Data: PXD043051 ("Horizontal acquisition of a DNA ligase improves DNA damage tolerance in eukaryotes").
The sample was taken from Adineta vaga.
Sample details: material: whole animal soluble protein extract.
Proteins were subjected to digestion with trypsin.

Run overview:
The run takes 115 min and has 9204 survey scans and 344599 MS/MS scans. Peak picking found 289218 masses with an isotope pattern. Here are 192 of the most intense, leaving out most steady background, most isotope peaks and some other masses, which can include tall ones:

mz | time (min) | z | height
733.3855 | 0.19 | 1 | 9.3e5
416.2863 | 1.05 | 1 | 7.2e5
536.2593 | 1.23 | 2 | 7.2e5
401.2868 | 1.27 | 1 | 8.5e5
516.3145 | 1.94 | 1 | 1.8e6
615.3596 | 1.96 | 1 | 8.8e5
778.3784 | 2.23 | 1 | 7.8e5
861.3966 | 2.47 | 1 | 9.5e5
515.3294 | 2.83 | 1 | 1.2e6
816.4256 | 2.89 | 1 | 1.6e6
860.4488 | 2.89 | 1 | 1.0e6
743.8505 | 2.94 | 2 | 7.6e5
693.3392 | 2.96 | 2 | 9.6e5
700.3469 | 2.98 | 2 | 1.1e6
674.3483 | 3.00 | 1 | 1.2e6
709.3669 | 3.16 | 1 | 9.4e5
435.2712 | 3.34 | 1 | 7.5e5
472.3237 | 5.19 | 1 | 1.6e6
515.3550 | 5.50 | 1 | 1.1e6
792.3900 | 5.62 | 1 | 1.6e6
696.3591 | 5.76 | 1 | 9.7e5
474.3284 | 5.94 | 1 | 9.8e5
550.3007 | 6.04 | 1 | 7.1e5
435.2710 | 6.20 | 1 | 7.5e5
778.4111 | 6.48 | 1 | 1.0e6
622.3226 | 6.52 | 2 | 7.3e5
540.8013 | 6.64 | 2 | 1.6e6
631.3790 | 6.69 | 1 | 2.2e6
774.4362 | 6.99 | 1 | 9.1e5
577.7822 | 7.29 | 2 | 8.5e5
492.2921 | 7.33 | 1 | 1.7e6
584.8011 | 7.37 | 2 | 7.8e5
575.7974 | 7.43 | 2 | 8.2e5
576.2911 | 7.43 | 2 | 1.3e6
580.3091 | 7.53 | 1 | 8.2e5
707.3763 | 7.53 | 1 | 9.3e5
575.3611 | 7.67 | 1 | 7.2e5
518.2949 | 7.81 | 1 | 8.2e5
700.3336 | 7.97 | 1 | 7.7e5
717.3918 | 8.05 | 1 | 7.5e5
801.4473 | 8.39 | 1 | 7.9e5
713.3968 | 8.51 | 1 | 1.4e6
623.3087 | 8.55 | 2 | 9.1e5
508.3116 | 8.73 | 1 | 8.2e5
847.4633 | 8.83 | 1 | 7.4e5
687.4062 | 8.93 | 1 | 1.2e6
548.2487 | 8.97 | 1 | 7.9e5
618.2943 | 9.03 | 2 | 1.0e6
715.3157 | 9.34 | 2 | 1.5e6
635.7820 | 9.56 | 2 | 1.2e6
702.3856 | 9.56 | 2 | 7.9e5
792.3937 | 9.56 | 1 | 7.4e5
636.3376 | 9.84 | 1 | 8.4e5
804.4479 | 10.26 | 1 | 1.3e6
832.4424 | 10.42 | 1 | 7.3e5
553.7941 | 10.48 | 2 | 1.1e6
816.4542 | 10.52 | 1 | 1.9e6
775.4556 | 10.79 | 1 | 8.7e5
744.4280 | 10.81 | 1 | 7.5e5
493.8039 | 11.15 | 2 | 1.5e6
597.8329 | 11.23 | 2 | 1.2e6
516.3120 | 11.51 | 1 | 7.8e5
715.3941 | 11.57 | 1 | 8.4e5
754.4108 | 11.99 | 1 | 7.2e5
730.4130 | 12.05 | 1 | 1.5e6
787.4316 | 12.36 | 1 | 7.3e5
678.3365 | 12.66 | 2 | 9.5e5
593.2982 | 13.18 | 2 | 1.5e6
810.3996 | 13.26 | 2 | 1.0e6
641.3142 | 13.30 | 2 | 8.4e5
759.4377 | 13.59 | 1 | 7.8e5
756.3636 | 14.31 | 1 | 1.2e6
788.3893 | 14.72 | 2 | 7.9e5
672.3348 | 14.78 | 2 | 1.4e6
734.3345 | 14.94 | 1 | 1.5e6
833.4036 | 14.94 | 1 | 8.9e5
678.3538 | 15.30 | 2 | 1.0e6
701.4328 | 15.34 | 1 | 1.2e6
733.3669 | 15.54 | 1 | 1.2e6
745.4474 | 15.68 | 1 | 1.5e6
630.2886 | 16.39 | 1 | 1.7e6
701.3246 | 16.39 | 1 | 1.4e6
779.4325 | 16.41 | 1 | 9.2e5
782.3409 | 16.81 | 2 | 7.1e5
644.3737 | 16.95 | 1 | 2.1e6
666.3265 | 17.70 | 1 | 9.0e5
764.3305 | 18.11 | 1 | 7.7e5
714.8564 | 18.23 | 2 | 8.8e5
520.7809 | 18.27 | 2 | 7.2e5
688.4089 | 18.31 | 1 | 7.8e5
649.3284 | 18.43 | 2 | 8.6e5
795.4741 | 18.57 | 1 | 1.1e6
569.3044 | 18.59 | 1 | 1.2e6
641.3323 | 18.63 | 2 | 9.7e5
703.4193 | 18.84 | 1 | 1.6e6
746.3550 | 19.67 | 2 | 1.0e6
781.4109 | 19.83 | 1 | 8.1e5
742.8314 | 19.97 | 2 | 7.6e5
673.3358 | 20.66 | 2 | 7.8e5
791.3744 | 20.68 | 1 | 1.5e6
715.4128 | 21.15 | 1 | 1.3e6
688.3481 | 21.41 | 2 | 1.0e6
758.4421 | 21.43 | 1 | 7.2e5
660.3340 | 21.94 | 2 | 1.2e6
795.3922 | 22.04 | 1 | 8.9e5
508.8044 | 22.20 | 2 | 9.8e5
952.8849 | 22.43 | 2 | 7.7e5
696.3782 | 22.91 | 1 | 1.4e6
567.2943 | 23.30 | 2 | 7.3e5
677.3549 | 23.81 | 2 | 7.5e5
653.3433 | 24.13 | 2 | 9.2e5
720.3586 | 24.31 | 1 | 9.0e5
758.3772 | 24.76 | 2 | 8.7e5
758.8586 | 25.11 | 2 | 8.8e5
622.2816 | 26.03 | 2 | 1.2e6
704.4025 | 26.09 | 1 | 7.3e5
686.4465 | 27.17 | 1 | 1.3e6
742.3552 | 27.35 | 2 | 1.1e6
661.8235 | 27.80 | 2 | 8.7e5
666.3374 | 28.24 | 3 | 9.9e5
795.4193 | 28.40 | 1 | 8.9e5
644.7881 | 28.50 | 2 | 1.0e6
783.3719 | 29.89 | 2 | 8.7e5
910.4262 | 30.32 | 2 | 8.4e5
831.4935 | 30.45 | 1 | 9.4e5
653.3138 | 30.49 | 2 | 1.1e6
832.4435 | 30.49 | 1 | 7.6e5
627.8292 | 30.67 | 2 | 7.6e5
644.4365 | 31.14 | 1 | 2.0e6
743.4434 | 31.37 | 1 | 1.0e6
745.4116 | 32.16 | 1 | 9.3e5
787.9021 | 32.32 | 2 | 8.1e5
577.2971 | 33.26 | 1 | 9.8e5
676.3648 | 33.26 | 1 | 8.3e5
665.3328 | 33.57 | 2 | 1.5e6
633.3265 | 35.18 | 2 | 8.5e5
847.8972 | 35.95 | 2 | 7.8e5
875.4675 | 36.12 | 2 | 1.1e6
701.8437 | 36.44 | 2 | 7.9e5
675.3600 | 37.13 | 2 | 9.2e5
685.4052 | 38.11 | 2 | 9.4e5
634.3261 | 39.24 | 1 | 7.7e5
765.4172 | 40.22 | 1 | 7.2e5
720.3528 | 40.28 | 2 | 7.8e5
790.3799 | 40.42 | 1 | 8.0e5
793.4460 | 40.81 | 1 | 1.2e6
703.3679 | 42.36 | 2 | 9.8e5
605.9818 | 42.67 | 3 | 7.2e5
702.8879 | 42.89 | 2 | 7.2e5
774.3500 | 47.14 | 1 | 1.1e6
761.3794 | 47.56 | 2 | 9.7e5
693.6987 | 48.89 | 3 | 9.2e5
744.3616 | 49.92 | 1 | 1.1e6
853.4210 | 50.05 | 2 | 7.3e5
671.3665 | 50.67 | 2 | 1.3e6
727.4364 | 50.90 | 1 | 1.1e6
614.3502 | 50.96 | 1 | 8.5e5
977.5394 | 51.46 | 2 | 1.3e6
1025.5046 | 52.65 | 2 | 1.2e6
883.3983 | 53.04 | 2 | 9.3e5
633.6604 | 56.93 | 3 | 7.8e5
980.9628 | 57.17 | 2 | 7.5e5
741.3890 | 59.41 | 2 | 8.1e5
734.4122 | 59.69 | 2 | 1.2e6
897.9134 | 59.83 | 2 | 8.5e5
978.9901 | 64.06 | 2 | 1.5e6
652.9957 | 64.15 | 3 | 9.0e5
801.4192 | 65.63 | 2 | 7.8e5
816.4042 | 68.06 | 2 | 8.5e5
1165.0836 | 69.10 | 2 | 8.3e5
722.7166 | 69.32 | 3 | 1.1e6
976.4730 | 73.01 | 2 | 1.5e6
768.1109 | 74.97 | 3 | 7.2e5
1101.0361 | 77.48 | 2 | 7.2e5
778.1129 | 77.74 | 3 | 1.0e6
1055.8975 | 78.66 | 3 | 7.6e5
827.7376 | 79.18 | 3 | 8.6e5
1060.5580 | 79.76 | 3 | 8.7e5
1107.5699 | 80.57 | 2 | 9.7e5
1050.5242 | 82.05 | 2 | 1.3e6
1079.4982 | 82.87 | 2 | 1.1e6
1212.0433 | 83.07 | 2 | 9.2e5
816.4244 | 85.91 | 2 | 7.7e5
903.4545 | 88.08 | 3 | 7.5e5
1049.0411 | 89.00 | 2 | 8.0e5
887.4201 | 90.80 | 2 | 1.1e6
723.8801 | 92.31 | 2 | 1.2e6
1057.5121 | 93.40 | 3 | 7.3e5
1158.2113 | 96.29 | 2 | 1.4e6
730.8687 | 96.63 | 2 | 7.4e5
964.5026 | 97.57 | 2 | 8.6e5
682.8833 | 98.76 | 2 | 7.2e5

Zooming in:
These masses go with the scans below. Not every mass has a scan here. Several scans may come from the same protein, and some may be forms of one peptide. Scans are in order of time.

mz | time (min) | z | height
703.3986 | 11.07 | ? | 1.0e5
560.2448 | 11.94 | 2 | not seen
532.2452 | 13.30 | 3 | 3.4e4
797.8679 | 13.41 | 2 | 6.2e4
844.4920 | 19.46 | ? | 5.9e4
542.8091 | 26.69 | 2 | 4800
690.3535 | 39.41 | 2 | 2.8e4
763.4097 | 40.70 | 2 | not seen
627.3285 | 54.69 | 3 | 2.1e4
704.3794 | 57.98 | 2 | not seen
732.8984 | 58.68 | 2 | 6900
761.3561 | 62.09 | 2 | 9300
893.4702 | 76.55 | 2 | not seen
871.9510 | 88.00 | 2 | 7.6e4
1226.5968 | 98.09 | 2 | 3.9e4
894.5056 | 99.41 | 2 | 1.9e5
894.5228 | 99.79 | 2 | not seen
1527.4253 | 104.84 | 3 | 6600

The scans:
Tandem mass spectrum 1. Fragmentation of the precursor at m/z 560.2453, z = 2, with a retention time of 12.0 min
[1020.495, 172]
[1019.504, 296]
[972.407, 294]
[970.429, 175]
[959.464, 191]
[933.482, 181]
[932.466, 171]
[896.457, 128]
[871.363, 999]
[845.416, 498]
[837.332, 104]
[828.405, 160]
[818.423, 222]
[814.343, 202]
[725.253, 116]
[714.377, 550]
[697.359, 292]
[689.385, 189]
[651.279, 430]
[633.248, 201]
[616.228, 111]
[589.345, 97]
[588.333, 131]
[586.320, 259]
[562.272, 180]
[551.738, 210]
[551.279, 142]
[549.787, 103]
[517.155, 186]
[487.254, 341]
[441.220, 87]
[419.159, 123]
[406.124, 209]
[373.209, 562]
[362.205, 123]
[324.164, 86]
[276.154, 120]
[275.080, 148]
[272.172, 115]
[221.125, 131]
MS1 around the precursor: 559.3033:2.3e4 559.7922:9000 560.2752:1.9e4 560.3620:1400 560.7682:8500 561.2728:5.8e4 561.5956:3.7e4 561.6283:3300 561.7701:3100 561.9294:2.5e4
Sequence: C[Carbamidomethyl]NMQVNPEK 0.90
Protein: RNA-directed RNA polymerase (EDS130_LOCUS9795, A0A813ZQP8, Adineta ricciae)
Matched peaks: 275.08 = b2, 276.15 = y2, 373.21 = y3, 406.12 = b3, 487.25 = y4, 517.16 = b4-NH3, 551.74 = precursor-NH3++, 586.32 = y5, 616.23 = b5-NH3, 633.25 = b5, 697.36 = y6-NH3, 714.38 = y6, 828.41 = y7-NH3, 845.42 = y7, 959.46 = y8

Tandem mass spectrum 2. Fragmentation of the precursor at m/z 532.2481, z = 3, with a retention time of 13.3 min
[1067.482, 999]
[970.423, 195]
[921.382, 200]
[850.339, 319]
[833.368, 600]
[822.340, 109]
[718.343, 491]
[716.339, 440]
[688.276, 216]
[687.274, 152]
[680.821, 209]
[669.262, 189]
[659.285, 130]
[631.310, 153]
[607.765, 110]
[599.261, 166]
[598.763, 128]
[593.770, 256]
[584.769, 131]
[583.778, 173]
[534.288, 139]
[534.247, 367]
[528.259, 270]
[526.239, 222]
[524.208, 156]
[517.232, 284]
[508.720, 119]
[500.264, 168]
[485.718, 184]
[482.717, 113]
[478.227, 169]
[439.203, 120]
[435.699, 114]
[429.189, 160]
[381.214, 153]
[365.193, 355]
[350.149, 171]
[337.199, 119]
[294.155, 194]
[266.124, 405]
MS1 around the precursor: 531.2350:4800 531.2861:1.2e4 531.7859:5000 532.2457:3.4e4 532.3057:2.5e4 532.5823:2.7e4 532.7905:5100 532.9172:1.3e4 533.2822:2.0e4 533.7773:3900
Sequence: YAGHVPHDASYYSK 0.95
Protein: RNA-directed RNA polymerase (EDS130_LOCUS9795, A0A813ZQP8, Adineta ricciae)
Matched peaks: 266.12 = internal AGH, 294.16 = internal GHV, 350.15 = internal PHD, 365.19 = internal AGHV, 429.19 = b4, 439.20 = b8++, 485.72 = y8++, 500.26 = a5, 528.26 = b5, 534.25 = y9++, 583.78 = y10++, 680.82 = y12++, 716.34 = y13++, 718.34 = y6, 833.37 = y7, 970.42 = y8, 1067.48 = y9

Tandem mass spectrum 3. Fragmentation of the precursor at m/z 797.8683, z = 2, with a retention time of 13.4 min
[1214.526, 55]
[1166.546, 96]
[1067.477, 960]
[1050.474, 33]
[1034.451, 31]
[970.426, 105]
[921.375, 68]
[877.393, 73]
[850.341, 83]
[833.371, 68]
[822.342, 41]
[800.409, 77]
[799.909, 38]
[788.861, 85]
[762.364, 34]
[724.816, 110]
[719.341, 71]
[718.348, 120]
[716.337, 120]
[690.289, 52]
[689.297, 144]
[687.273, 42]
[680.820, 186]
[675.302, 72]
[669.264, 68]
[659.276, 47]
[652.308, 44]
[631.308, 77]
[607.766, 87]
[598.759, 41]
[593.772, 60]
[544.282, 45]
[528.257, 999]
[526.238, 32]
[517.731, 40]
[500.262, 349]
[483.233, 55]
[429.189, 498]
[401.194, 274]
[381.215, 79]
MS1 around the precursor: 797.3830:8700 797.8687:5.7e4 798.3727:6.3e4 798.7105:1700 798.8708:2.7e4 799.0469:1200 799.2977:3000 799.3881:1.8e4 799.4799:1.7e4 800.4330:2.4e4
Same neutral mass as scan 2, in a different charge state and at about the same time. Shared peaks include scan 2's b4, b5, y6, y7, y8, y9, y12++ and y13++.
Sequence: YAGHVPHDASYYSK 0.99
Protein: RNA-directed RNA polymerase (EDS130_LOCUS9795, A0A813ZQP8, Adineta ricciae)
Matched peaks: 401.19 = a4, 429.19 = b4, 500.26 = a5, 528.26 = b5, 652.31 = y11++, 680.82 = y12++, 716.34 = y13++, 718.35 = y6, 724.82 = b13++, 762.36 = b7, 788.86 = precursor-H2O++, 833.37 = y7, 877.39 = b8, 970.43 = y8, 1067.48 = y9, 1166.55 = y10

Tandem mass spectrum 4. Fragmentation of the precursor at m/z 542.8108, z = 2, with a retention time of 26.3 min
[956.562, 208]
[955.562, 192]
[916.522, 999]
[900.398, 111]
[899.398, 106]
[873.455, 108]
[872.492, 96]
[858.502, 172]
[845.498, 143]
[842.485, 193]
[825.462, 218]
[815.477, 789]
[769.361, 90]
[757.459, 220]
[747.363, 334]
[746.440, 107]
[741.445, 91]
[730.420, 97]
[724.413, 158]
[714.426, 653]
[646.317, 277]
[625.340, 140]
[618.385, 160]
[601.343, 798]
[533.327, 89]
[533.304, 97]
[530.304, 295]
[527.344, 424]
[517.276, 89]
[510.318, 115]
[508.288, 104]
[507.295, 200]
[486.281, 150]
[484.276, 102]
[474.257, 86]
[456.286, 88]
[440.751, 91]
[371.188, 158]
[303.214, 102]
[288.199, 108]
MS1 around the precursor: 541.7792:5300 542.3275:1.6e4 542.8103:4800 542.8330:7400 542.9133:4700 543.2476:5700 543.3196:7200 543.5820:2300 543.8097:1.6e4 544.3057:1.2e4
Sequence: none found

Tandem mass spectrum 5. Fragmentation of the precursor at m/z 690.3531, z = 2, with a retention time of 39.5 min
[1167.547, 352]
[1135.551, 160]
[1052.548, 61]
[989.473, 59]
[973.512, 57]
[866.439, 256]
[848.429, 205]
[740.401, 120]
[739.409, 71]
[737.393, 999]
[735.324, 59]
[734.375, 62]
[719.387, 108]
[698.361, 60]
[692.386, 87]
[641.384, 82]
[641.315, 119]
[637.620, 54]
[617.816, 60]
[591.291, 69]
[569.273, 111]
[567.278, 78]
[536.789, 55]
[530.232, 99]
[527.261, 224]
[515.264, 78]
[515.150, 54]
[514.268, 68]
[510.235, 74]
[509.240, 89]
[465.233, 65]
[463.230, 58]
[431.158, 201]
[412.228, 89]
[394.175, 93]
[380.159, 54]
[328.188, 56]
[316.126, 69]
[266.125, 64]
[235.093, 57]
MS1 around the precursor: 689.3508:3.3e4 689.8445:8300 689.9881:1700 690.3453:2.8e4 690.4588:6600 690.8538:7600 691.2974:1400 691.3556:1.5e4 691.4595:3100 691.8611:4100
Sequence: VIDWEPIDHQK 0.99
Protein: Amidase domain-containing protein (IZO911_LOCUS25309, A0A814S4G4, Adineta steineri)
Matched peaks: 266.13 = internal HQ, 328.19 = b3, 412.23 = y3, 431.16 = internal DWE, 463.23 = internal PIDH, 510.24 = y4-NH3, 514.27 = b4, 527.26 = y4, 591.29 = internal PIDHQ, 719.39 = y6-H2O, 737.39 = y6, 848.43 = y7-H2O, 866.44 = y7, 1167.55 = y9

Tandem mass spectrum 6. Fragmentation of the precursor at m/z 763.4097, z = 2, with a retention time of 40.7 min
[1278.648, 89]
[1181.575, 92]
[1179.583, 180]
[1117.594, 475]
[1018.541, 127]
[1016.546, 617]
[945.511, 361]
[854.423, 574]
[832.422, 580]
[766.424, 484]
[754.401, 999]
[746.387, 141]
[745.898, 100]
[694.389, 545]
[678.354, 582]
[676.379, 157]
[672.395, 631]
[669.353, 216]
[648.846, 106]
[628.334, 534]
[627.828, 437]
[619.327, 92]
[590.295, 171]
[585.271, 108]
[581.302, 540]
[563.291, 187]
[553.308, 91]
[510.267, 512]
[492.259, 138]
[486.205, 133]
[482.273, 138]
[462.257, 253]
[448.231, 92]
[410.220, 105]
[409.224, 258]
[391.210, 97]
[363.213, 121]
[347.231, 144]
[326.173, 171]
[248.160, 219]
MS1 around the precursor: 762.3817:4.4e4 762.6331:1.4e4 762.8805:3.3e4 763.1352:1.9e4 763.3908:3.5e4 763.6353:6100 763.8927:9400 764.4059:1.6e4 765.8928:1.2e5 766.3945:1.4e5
Sequence: GLTHTAIC[Carbamidomethyl]PLDVTK 0.99
Protein: RNA-directed RNA polymerase (EDS130_LOCUS9795, A0A813ZQP8, Adineta ricciae)
Matched peaks: 248.16 = y2, 326.17 = internal PLD, 347.23 = y3, 391.21 = b4-H2O, 409.22 = b4, 462.26 = y4, 482.27 = a5, 486.21 = internal C[Carbamidomethyl]PLD, 492.26 = b5-H2O, 510.27 = b5, 553.31 = a6, 563.29 = b6-H2O, 581.30 = b6, 590.30 = b11++, 627.83 = y11++, 628.33 = y11++ isotope, 669.35 = y12-H2O++, 672.40 = y6, 676.38 = b7-H2O, 678.35 = y12++, 694.39 = b7, 754.40 = precursor-H2O++, 832.42 = y7, 854.42 = b8, 945.51 = y8, 1016.55 = y9, 1117.59 = y10, 1179.58 = b11, 1278.65 = b12

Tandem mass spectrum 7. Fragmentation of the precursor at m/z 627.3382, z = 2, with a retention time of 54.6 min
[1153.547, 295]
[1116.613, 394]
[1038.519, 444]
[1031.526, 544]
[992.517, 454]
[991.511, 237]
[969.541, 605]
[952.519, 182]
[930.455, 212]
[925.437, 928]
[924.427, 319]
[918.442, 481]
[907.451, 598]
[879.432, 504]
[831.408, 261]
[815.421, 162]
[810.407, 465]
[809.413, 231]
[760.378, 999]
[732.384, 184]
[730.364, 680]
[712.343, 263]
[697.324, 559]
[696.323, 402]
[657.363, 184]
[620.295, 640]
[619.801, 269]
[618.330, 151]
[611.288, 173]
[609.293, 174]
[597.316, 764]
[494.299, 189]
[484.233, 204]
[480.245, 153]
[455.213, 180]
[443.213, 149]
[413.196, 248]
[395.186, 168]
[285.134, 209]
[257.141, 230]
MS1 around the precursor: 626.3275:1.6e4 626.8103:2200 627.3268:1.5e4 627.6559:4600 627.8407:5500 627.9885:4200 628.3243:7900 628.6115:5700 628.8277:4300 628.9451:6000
Sequence: FLSFGAHLFSK 0.15; HFPKSGRAEPK 0.15; another sequence or form 0.70
The fragments do not clearly separate these candidates.
Protein: Alpha/beta hydrolase fold-3 domain-containing protein (EDS130_LOCUS33372, A0A813PR26, Adineta ricciae), if the peptide is right
Matched peaks under the best match: 494.30 = y4, 618.33 = precursor-H2O++, 732.38 = a7, 760.38 = b7

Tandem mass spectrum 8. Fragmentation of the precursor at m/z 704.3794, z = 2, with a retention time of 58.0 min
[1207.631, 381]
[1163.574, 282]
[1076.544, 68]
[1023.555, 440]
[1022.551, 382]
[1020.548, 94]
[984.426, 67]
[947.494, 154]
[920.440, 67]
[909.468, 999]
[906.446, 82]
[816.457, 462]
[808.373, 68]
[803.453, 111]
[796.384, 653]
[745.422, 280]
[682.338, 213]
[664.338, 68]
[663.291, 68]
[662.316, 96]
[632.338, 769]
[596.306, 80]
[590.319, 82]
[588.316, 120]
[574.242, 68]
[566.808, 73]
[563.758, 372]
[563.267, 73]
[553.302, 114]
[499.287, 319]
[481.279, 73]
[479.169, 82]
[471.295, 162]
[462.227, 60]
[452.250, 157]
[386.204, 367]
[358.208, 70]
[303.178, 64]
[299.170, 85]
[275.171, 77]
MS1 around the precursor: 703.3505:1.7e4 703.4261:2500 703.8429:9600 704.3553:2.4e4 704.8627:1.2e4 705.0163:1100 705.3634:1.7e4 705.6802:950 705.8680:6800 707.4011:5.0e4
Sequence: SLGQIINETGFTK 0.99
Protein: a variant or close relative of RNA-directed RNA polymerase (EDS130_LOCUS9795, A0A813ZQP8, Adineta ricciae)
Matched peaks: 299.17 = internal LGQ, 358.21 = a4, 386.20 = b4, 452.25 = y4, 471.30 = a5, 481.28 = b5-H2O, 499.29 = b5, 553.30 = y5, 566.81 = y10-H2O++, 682.34 = y6, 796.38 = y7, 909.47 = y8, 1022.55 = y9, 1023.56 = y9 isotope, 1207.63 = y11

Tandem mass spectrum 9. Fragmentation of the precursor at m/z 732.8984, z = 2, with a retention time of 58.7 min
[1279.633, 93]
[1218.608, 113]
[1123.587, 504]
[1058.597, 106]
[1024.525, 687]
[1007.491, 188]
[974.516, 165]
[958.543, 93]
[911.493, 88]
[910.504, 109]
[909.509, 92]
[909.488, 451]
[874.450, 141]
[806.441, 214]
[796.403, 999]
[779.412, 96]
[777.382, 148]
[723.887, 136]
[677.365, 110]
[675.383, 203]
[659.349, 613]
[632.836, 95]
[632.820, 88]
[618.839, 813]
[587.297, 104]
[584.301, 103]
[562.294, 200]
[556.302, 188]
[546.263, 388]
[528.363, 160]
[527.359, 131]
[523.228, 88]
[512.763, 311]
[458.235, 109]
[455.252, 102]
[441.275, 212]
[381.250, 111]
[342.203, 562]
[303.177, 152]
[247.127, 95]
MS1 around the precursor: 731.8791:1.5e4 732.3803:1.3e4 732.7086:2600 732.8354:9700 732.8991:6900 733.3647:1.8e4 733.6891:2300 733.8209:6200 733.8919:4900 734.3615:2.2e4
Sequence: DILVDIHLNEQR 0.75; another sequence or form 0.25
Matched peaks: 303.18 = y2, 342.20 = b3, 441.28 = b4, 455.25 = y7++, 512.76 = y8++, 546.26 = y4, 556.30 = b5, 562.29 = y9++, 618.84 = y10++, 659.35 = y5, 675.38 = y11++, 723.89 = precursor-H2O++, 796.40 = y6, 806.44 = b7, 909.49 = y7, 1007.49 = y8-NH3, 1024.53 = y8, 1123.59 = y9

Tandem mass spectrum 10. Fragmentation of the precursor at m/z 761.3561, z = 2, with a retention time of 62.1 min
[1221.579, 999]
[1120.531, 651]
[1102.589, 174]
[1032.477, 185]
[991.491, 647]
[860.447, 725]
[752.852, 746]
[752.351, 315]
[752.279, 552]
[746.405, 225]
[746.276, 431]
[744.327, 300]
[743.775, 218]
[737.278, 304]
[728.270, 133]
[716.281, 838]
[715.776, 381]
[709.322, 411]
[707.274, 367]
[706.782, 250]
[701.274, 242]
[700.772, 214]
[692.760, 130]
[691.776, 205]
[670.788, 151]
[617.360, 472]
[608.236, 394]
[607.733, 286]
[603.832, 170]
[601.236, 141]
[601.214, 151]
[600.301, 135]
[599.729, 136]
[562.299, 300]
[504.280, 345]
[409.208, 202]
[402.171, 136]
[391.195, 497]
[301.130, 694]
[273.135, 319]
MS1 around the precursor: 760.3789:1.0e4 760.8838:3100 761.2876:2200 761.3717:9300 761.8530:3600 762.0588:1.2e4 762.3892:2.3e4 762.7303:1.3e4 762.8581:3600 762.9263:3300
Sequence: NWTEMNELISER 0.99
Protein: Amidase domain-containing protein (IZO911_LOCUS25309, A0A814S4G4, Adineta steineri)
Matched peaks: 273.14 = a2, 301.13 = b2, 391.20 = y3, 504.28 = y4, 617.36 = y5, 746.41 = y6, 752.35 = precursor-H2O++, 860.45 = y7, 991.49 = y8, 1120.53 = y9, 1221.58 = y10

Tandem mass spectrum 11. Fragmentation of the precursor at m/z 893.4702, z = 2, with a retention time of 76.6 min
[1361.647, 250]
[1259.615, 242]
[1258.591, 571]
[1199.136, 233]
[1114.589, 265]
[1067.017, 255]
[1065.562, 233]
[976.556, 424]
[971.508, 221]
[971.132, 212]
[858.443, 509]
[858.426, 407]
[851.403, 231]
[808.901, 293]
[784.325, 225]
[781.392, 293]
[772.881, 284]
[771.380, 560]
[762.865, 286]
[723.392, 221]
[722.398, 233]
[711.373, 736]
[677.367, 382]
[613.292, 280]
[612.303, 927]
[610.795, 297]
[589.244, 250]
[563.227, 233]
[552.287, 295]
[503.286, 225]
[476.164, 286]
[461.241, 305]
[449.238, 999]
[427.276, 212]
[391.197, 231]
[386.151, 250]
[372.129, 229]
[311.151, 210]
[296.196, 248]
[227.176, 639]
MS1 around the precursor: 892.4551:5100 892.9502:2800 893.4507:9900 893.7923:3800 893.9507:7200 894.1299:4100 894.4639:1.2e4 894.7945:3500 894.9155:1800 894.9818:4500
Sequence: LLLSTGDDIFVYSTNK 0.90
Protein: Eukaryotic translation initiation factor 2D (XAT740_LOCUS20622, A0A814SBE2, Adineta ricciae)
Matched peaks: 227.18 = b2, 449.24 = y4, 612.30 = y5, 711.37 = y6, 771.38 = y14-H2O++, 858.44 = y7, 971.51 = y8, 1258.59 = y11

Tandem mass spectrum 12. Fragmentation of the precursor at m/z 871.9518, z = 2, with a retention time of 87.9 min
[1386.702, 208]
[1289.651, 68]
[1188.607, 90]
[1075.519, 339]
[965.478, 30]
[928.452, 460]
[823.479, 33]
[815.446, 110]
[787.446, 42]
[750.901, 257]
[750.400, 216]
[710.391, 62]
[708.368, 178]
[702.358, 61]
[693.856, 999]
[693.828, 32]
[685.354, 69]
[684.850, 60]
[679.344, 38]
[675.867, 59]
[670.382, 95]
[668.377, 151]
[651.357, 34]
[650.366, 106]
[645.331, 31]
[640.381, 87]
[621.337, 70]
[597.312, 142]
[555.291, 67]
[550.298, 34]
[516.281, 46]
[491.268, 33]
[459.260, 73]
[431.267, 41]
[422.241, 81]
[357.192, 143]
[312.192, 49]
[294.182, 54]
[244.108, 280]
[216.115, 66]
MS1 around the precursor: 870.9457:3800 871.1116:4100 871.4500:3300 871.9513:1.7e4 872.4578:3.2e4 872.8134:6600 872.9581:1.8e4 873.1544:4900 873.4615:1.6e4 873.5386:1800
Sequence: GWLPTFLGYSAQGAFK 0.99
Protein: a variant or close relative of RNA-directed RNA polymerase (EDS130_LOCUS9795, A0A813ZQP8, Adineta ricciae)
Matched peaks: 216.12 = a2, 244.11 = b2, 294.18 = y2, 312.19 = internal LPT, 357.19 = b3, 422.24 = y4, 459.26 = internal LPTF, 516.28 = internal PTFLG, 550.30 = y5, 555.29 = b5, 621.34 = y6, 645.33 = y12++, 679.34 = internal PTFLGY, 684.85 = y13-H2O++, 685.35 = y13-H2O++ isotope, 693.86 = y13++, 702.36 = b6, 708.37 = y7, 750.40 = y14++, 750.90 = y14++ isotope, 787.45 = a7, 815.45 = b7, 928.45 = y9, 1188.61 = y11, 1289.65 = y12, 1386.70 = y13

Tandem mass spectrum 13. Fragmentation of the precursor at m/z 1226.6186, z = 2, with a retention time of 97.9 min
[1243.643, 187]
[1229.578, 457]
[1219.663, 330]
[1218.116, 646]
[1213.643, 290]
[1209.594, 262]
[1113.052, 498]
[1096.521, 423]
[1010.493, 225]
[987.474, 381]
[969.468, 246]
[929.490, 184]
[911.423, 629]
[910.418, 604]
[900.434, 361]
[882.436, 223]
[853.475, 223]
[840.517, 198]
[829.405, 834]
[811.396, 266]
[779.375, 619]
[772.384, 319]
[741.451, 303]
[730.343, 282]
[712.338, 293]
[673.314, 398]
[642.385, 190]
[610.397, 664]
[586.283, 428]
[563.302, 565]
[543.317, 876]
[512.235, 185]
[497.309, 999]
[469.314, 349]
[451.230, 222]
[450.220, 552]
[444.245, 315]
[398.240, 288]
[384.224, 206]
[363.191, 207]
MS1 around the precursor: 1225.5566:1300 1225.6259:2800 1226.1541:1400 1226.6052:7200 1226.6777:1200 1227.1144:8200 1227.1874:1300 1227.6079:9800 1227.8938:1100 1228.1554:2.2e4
Sequence: NILGVINEENFLSVMSELSESK 0.99
Protein: Alpha/beta hydrolase fold-3 domain-containing protein (EDS130_LOCUS33372, A0A813PR26, Adineta ricciae)
Matched peaks: 363.19 = y3, 384.22 = internal GVIN, 398.24 = b4, 450.22 = y4, 469.31 = a5, 497.31 = b5, 563.30 = y5, 610.40 = b6, 779.38 = y7, 853.48 = b8, 910.42 = y8, 911.42 = y8 isotope, 969.47 = y17-H2O++, 1096.52 = y10, 1113.05 = y20++, 1209.59 = y11, 1218.12 = precursor-NH3++, 1243.64 = b11

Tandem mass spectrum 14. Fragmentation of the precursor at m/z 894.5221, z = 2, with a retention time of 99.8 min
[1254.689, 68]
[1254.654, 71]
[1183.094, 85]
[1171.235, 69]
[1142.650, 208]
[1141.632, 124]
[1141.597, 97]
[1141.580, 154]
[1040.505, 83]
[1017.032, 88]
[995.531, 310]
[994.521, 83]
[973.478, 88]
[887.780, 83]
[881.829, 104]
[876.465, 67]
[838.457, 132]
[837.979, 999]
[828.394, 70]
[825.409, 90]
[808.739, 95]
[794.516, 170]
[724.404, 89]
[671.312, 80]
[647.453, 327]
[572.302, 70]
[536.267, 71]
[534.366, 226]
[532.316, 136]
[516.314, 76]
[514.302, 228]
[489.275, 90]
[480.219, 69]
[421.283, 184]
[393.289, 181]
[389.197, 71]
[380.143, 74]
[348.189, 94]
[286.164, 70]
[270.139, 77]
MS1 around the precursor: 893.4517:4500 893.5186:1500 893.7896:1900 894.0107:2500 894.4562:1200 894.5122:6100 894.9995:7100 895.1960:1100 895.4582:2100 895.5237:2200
Sequence: LPPIILFTTEFDILR 0.90
Protein: Alpha/beta hydrolase fold-3 domain-containing protein (EDS130_LOCUS33372, A0A813PR26, Adineta ricciae)
Matched peaks: 393.29 = a4, 421.28 = b4, 489.28 = internal FDIL, 516.31 = y4, 534.37 = b5, 647.45 = b6, 794.52 = b7, 837.98 = y14++, 994.52 = y8, 1141.60 = y9, 1254.69 = y10

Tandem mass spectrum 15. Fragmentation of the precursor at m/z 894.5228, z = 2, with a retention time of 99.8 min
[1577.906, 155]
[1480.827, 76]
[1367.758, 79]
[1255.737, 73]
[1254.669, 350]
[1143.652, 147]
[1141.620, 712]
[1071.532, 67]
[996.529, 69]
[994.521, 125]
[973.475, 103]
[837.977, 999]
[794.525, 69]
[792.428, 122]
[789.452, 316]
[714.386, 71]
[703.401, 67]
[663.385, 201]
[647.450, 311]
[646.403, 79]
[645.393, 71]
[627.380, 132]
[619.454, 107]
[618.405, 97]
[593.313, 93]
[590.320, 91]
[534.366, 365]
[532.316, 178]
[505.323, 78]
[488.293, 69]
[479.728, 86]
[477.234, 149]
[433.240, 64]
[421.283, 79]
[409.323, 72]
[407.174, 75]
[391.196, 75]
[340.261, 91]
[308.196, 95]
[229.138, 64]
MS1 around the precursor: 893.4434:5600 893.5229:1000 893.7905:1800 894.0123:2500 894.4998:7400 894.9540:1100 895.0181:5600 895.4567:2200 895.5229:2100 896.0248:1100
Same precursor as scan 14 and at about the same time. The peaks in common include scan 14's b4, b5, b6, b7, y8, y10 and y14++.
Sequence: LPPIILFTTEFDILR 0.99
Protein: Alpha/beta hydrolase fold-3 domain-containing protein (EDS130_LOCUS33372, A0A813PR26, Adineta ricciae)
Matched peaks: 308.20 = b3, 340.26 = internal IIL, 421.28 = b4, 534.37 = b5, 619.45 = a6, 647.45 = b6, 663.39 = y5, 789.45 = y13++, 792.43 = y6, 794.53 = b7, 837.98 = y14++, 994.52 = y8, 1254.67 = y10, 1367.76 = y11, 1480.83 = y12, 1577.91 = y13

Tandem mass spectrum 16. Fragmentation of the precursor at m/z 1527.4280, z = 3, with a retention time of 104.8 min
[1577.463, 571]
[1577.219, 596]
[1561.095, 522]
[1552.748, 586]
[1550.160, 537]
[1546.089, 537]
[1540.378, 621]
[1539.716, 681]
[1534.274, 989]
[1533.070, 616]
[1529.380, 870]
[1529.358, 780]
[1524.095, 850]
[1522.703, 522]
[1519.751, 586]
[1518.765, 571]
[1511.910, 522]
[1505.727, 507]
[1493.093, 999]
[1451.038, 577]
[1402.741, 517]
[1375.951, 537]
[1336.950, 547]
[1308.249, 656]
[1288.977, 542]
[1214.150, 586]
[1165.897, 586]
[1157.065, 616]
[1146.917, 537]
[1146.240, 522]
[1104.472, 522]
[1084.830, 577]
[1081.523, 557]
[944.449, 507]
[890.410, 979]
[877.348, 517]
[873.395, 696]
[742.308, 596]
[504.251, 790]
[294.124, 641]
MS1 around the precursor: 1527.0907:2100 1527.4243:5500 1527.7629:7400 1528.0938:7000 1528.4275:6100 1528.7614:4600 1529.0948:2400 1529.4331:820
Sequence: unknown

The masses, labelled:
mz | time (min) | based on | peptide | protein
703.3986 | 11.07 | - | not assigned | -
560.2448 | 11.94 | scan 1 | C[Carbamidomethyl]NMQVNPEK | RNA-directed RNA polymerase (A0A813ZQP8)
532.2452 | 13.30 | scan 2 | YAGHVPHDASYYSK | RNA-directed RNA polymerase (A0A813ZQP8)
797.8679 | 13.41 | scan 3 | YAGHVPHDASYYSK | RNA-directed RNA polymerase (A0A813ZQP8)
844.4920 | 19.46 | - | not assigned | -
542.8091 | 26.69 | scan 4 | not assigned | -
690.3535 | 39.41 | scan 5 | VIDWEPIDHQK | Amidase domain-containing protein (A0A814S4G4)
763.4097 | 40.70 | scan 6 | GLTHTAIC[Carbamidomethyl]PLDVTK | RNA-directed RNA polymerase (A0A813ZQP8)
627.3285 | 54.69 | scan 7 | FLSFGAHLFSK (only a guess) | Alpha/beta hydrolase fold-3 domain-containing protein (A0A813PR26), if the peptide is right
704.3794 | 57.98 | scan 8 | SLGQIINETGFTK | a variant or close relative of RNA-directed RNA polymerase (A0A813ZQP8)
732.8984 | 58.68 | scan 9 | DILVDIHLNEQR (uncertain) | -
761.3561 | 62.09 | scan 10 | NWTEMNELISER | Amidase domain-containing protein (A0A814S4G4)
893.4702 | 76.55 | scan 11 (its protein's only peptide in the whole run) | LLLSTGDDIFVYSTNK | Eukaryotic translation initiation factor 2D (A0A814SBE2) (rests on one peptide)
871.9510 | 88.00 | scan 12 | GWLPTFLGYSAQGAFK | a variant or close relative of RNA-directed RNA polymerase (A0A813ZQP8)
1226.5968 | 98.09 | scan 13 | NILGVINEENFLSVMSELSESK | Alpha/beta hydrolase fold-3 domain-containing protein (A0A813PR26)
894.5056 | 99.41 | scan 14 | LPPIILFTTEFDILR | Alpha/beta hydrolase fold-3 domain-containing protein (A0A813PR26)
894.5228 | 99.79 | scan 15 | LPPIILFTTEFDILR | Alpha/beta hydrolase fold-3 domain-containing protein (A0A813PR26)
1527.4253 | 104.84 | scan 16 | not assigned | -

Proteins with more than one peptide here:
- Scans 1, 2, 3, 6, 8 and 12: 5 peptides of RNA-directed RNA polymerase (EDS130_LOCUS9795, A0A813ZQP8, Adineta ricciae) or of its close relatives.
- Scans 5 and 10: 2 peptides of Amidase domain-containing protein (IZO911_LOCUS25309, A0A814S4G4, Adineta steineri). These scans cover residues 347-357 and 402-413 of its 541 residues.
- Scans 13, 14 and 15: 2 peptides of Alpha/beta hydrolase fold-3 domain-containing protein (EDS130_LOCUS33372, A0A813PR26, Adineta ricciae). These scans cover residues 255-276 and 348-362 of its 419 residues. Scan 7 may belong here too.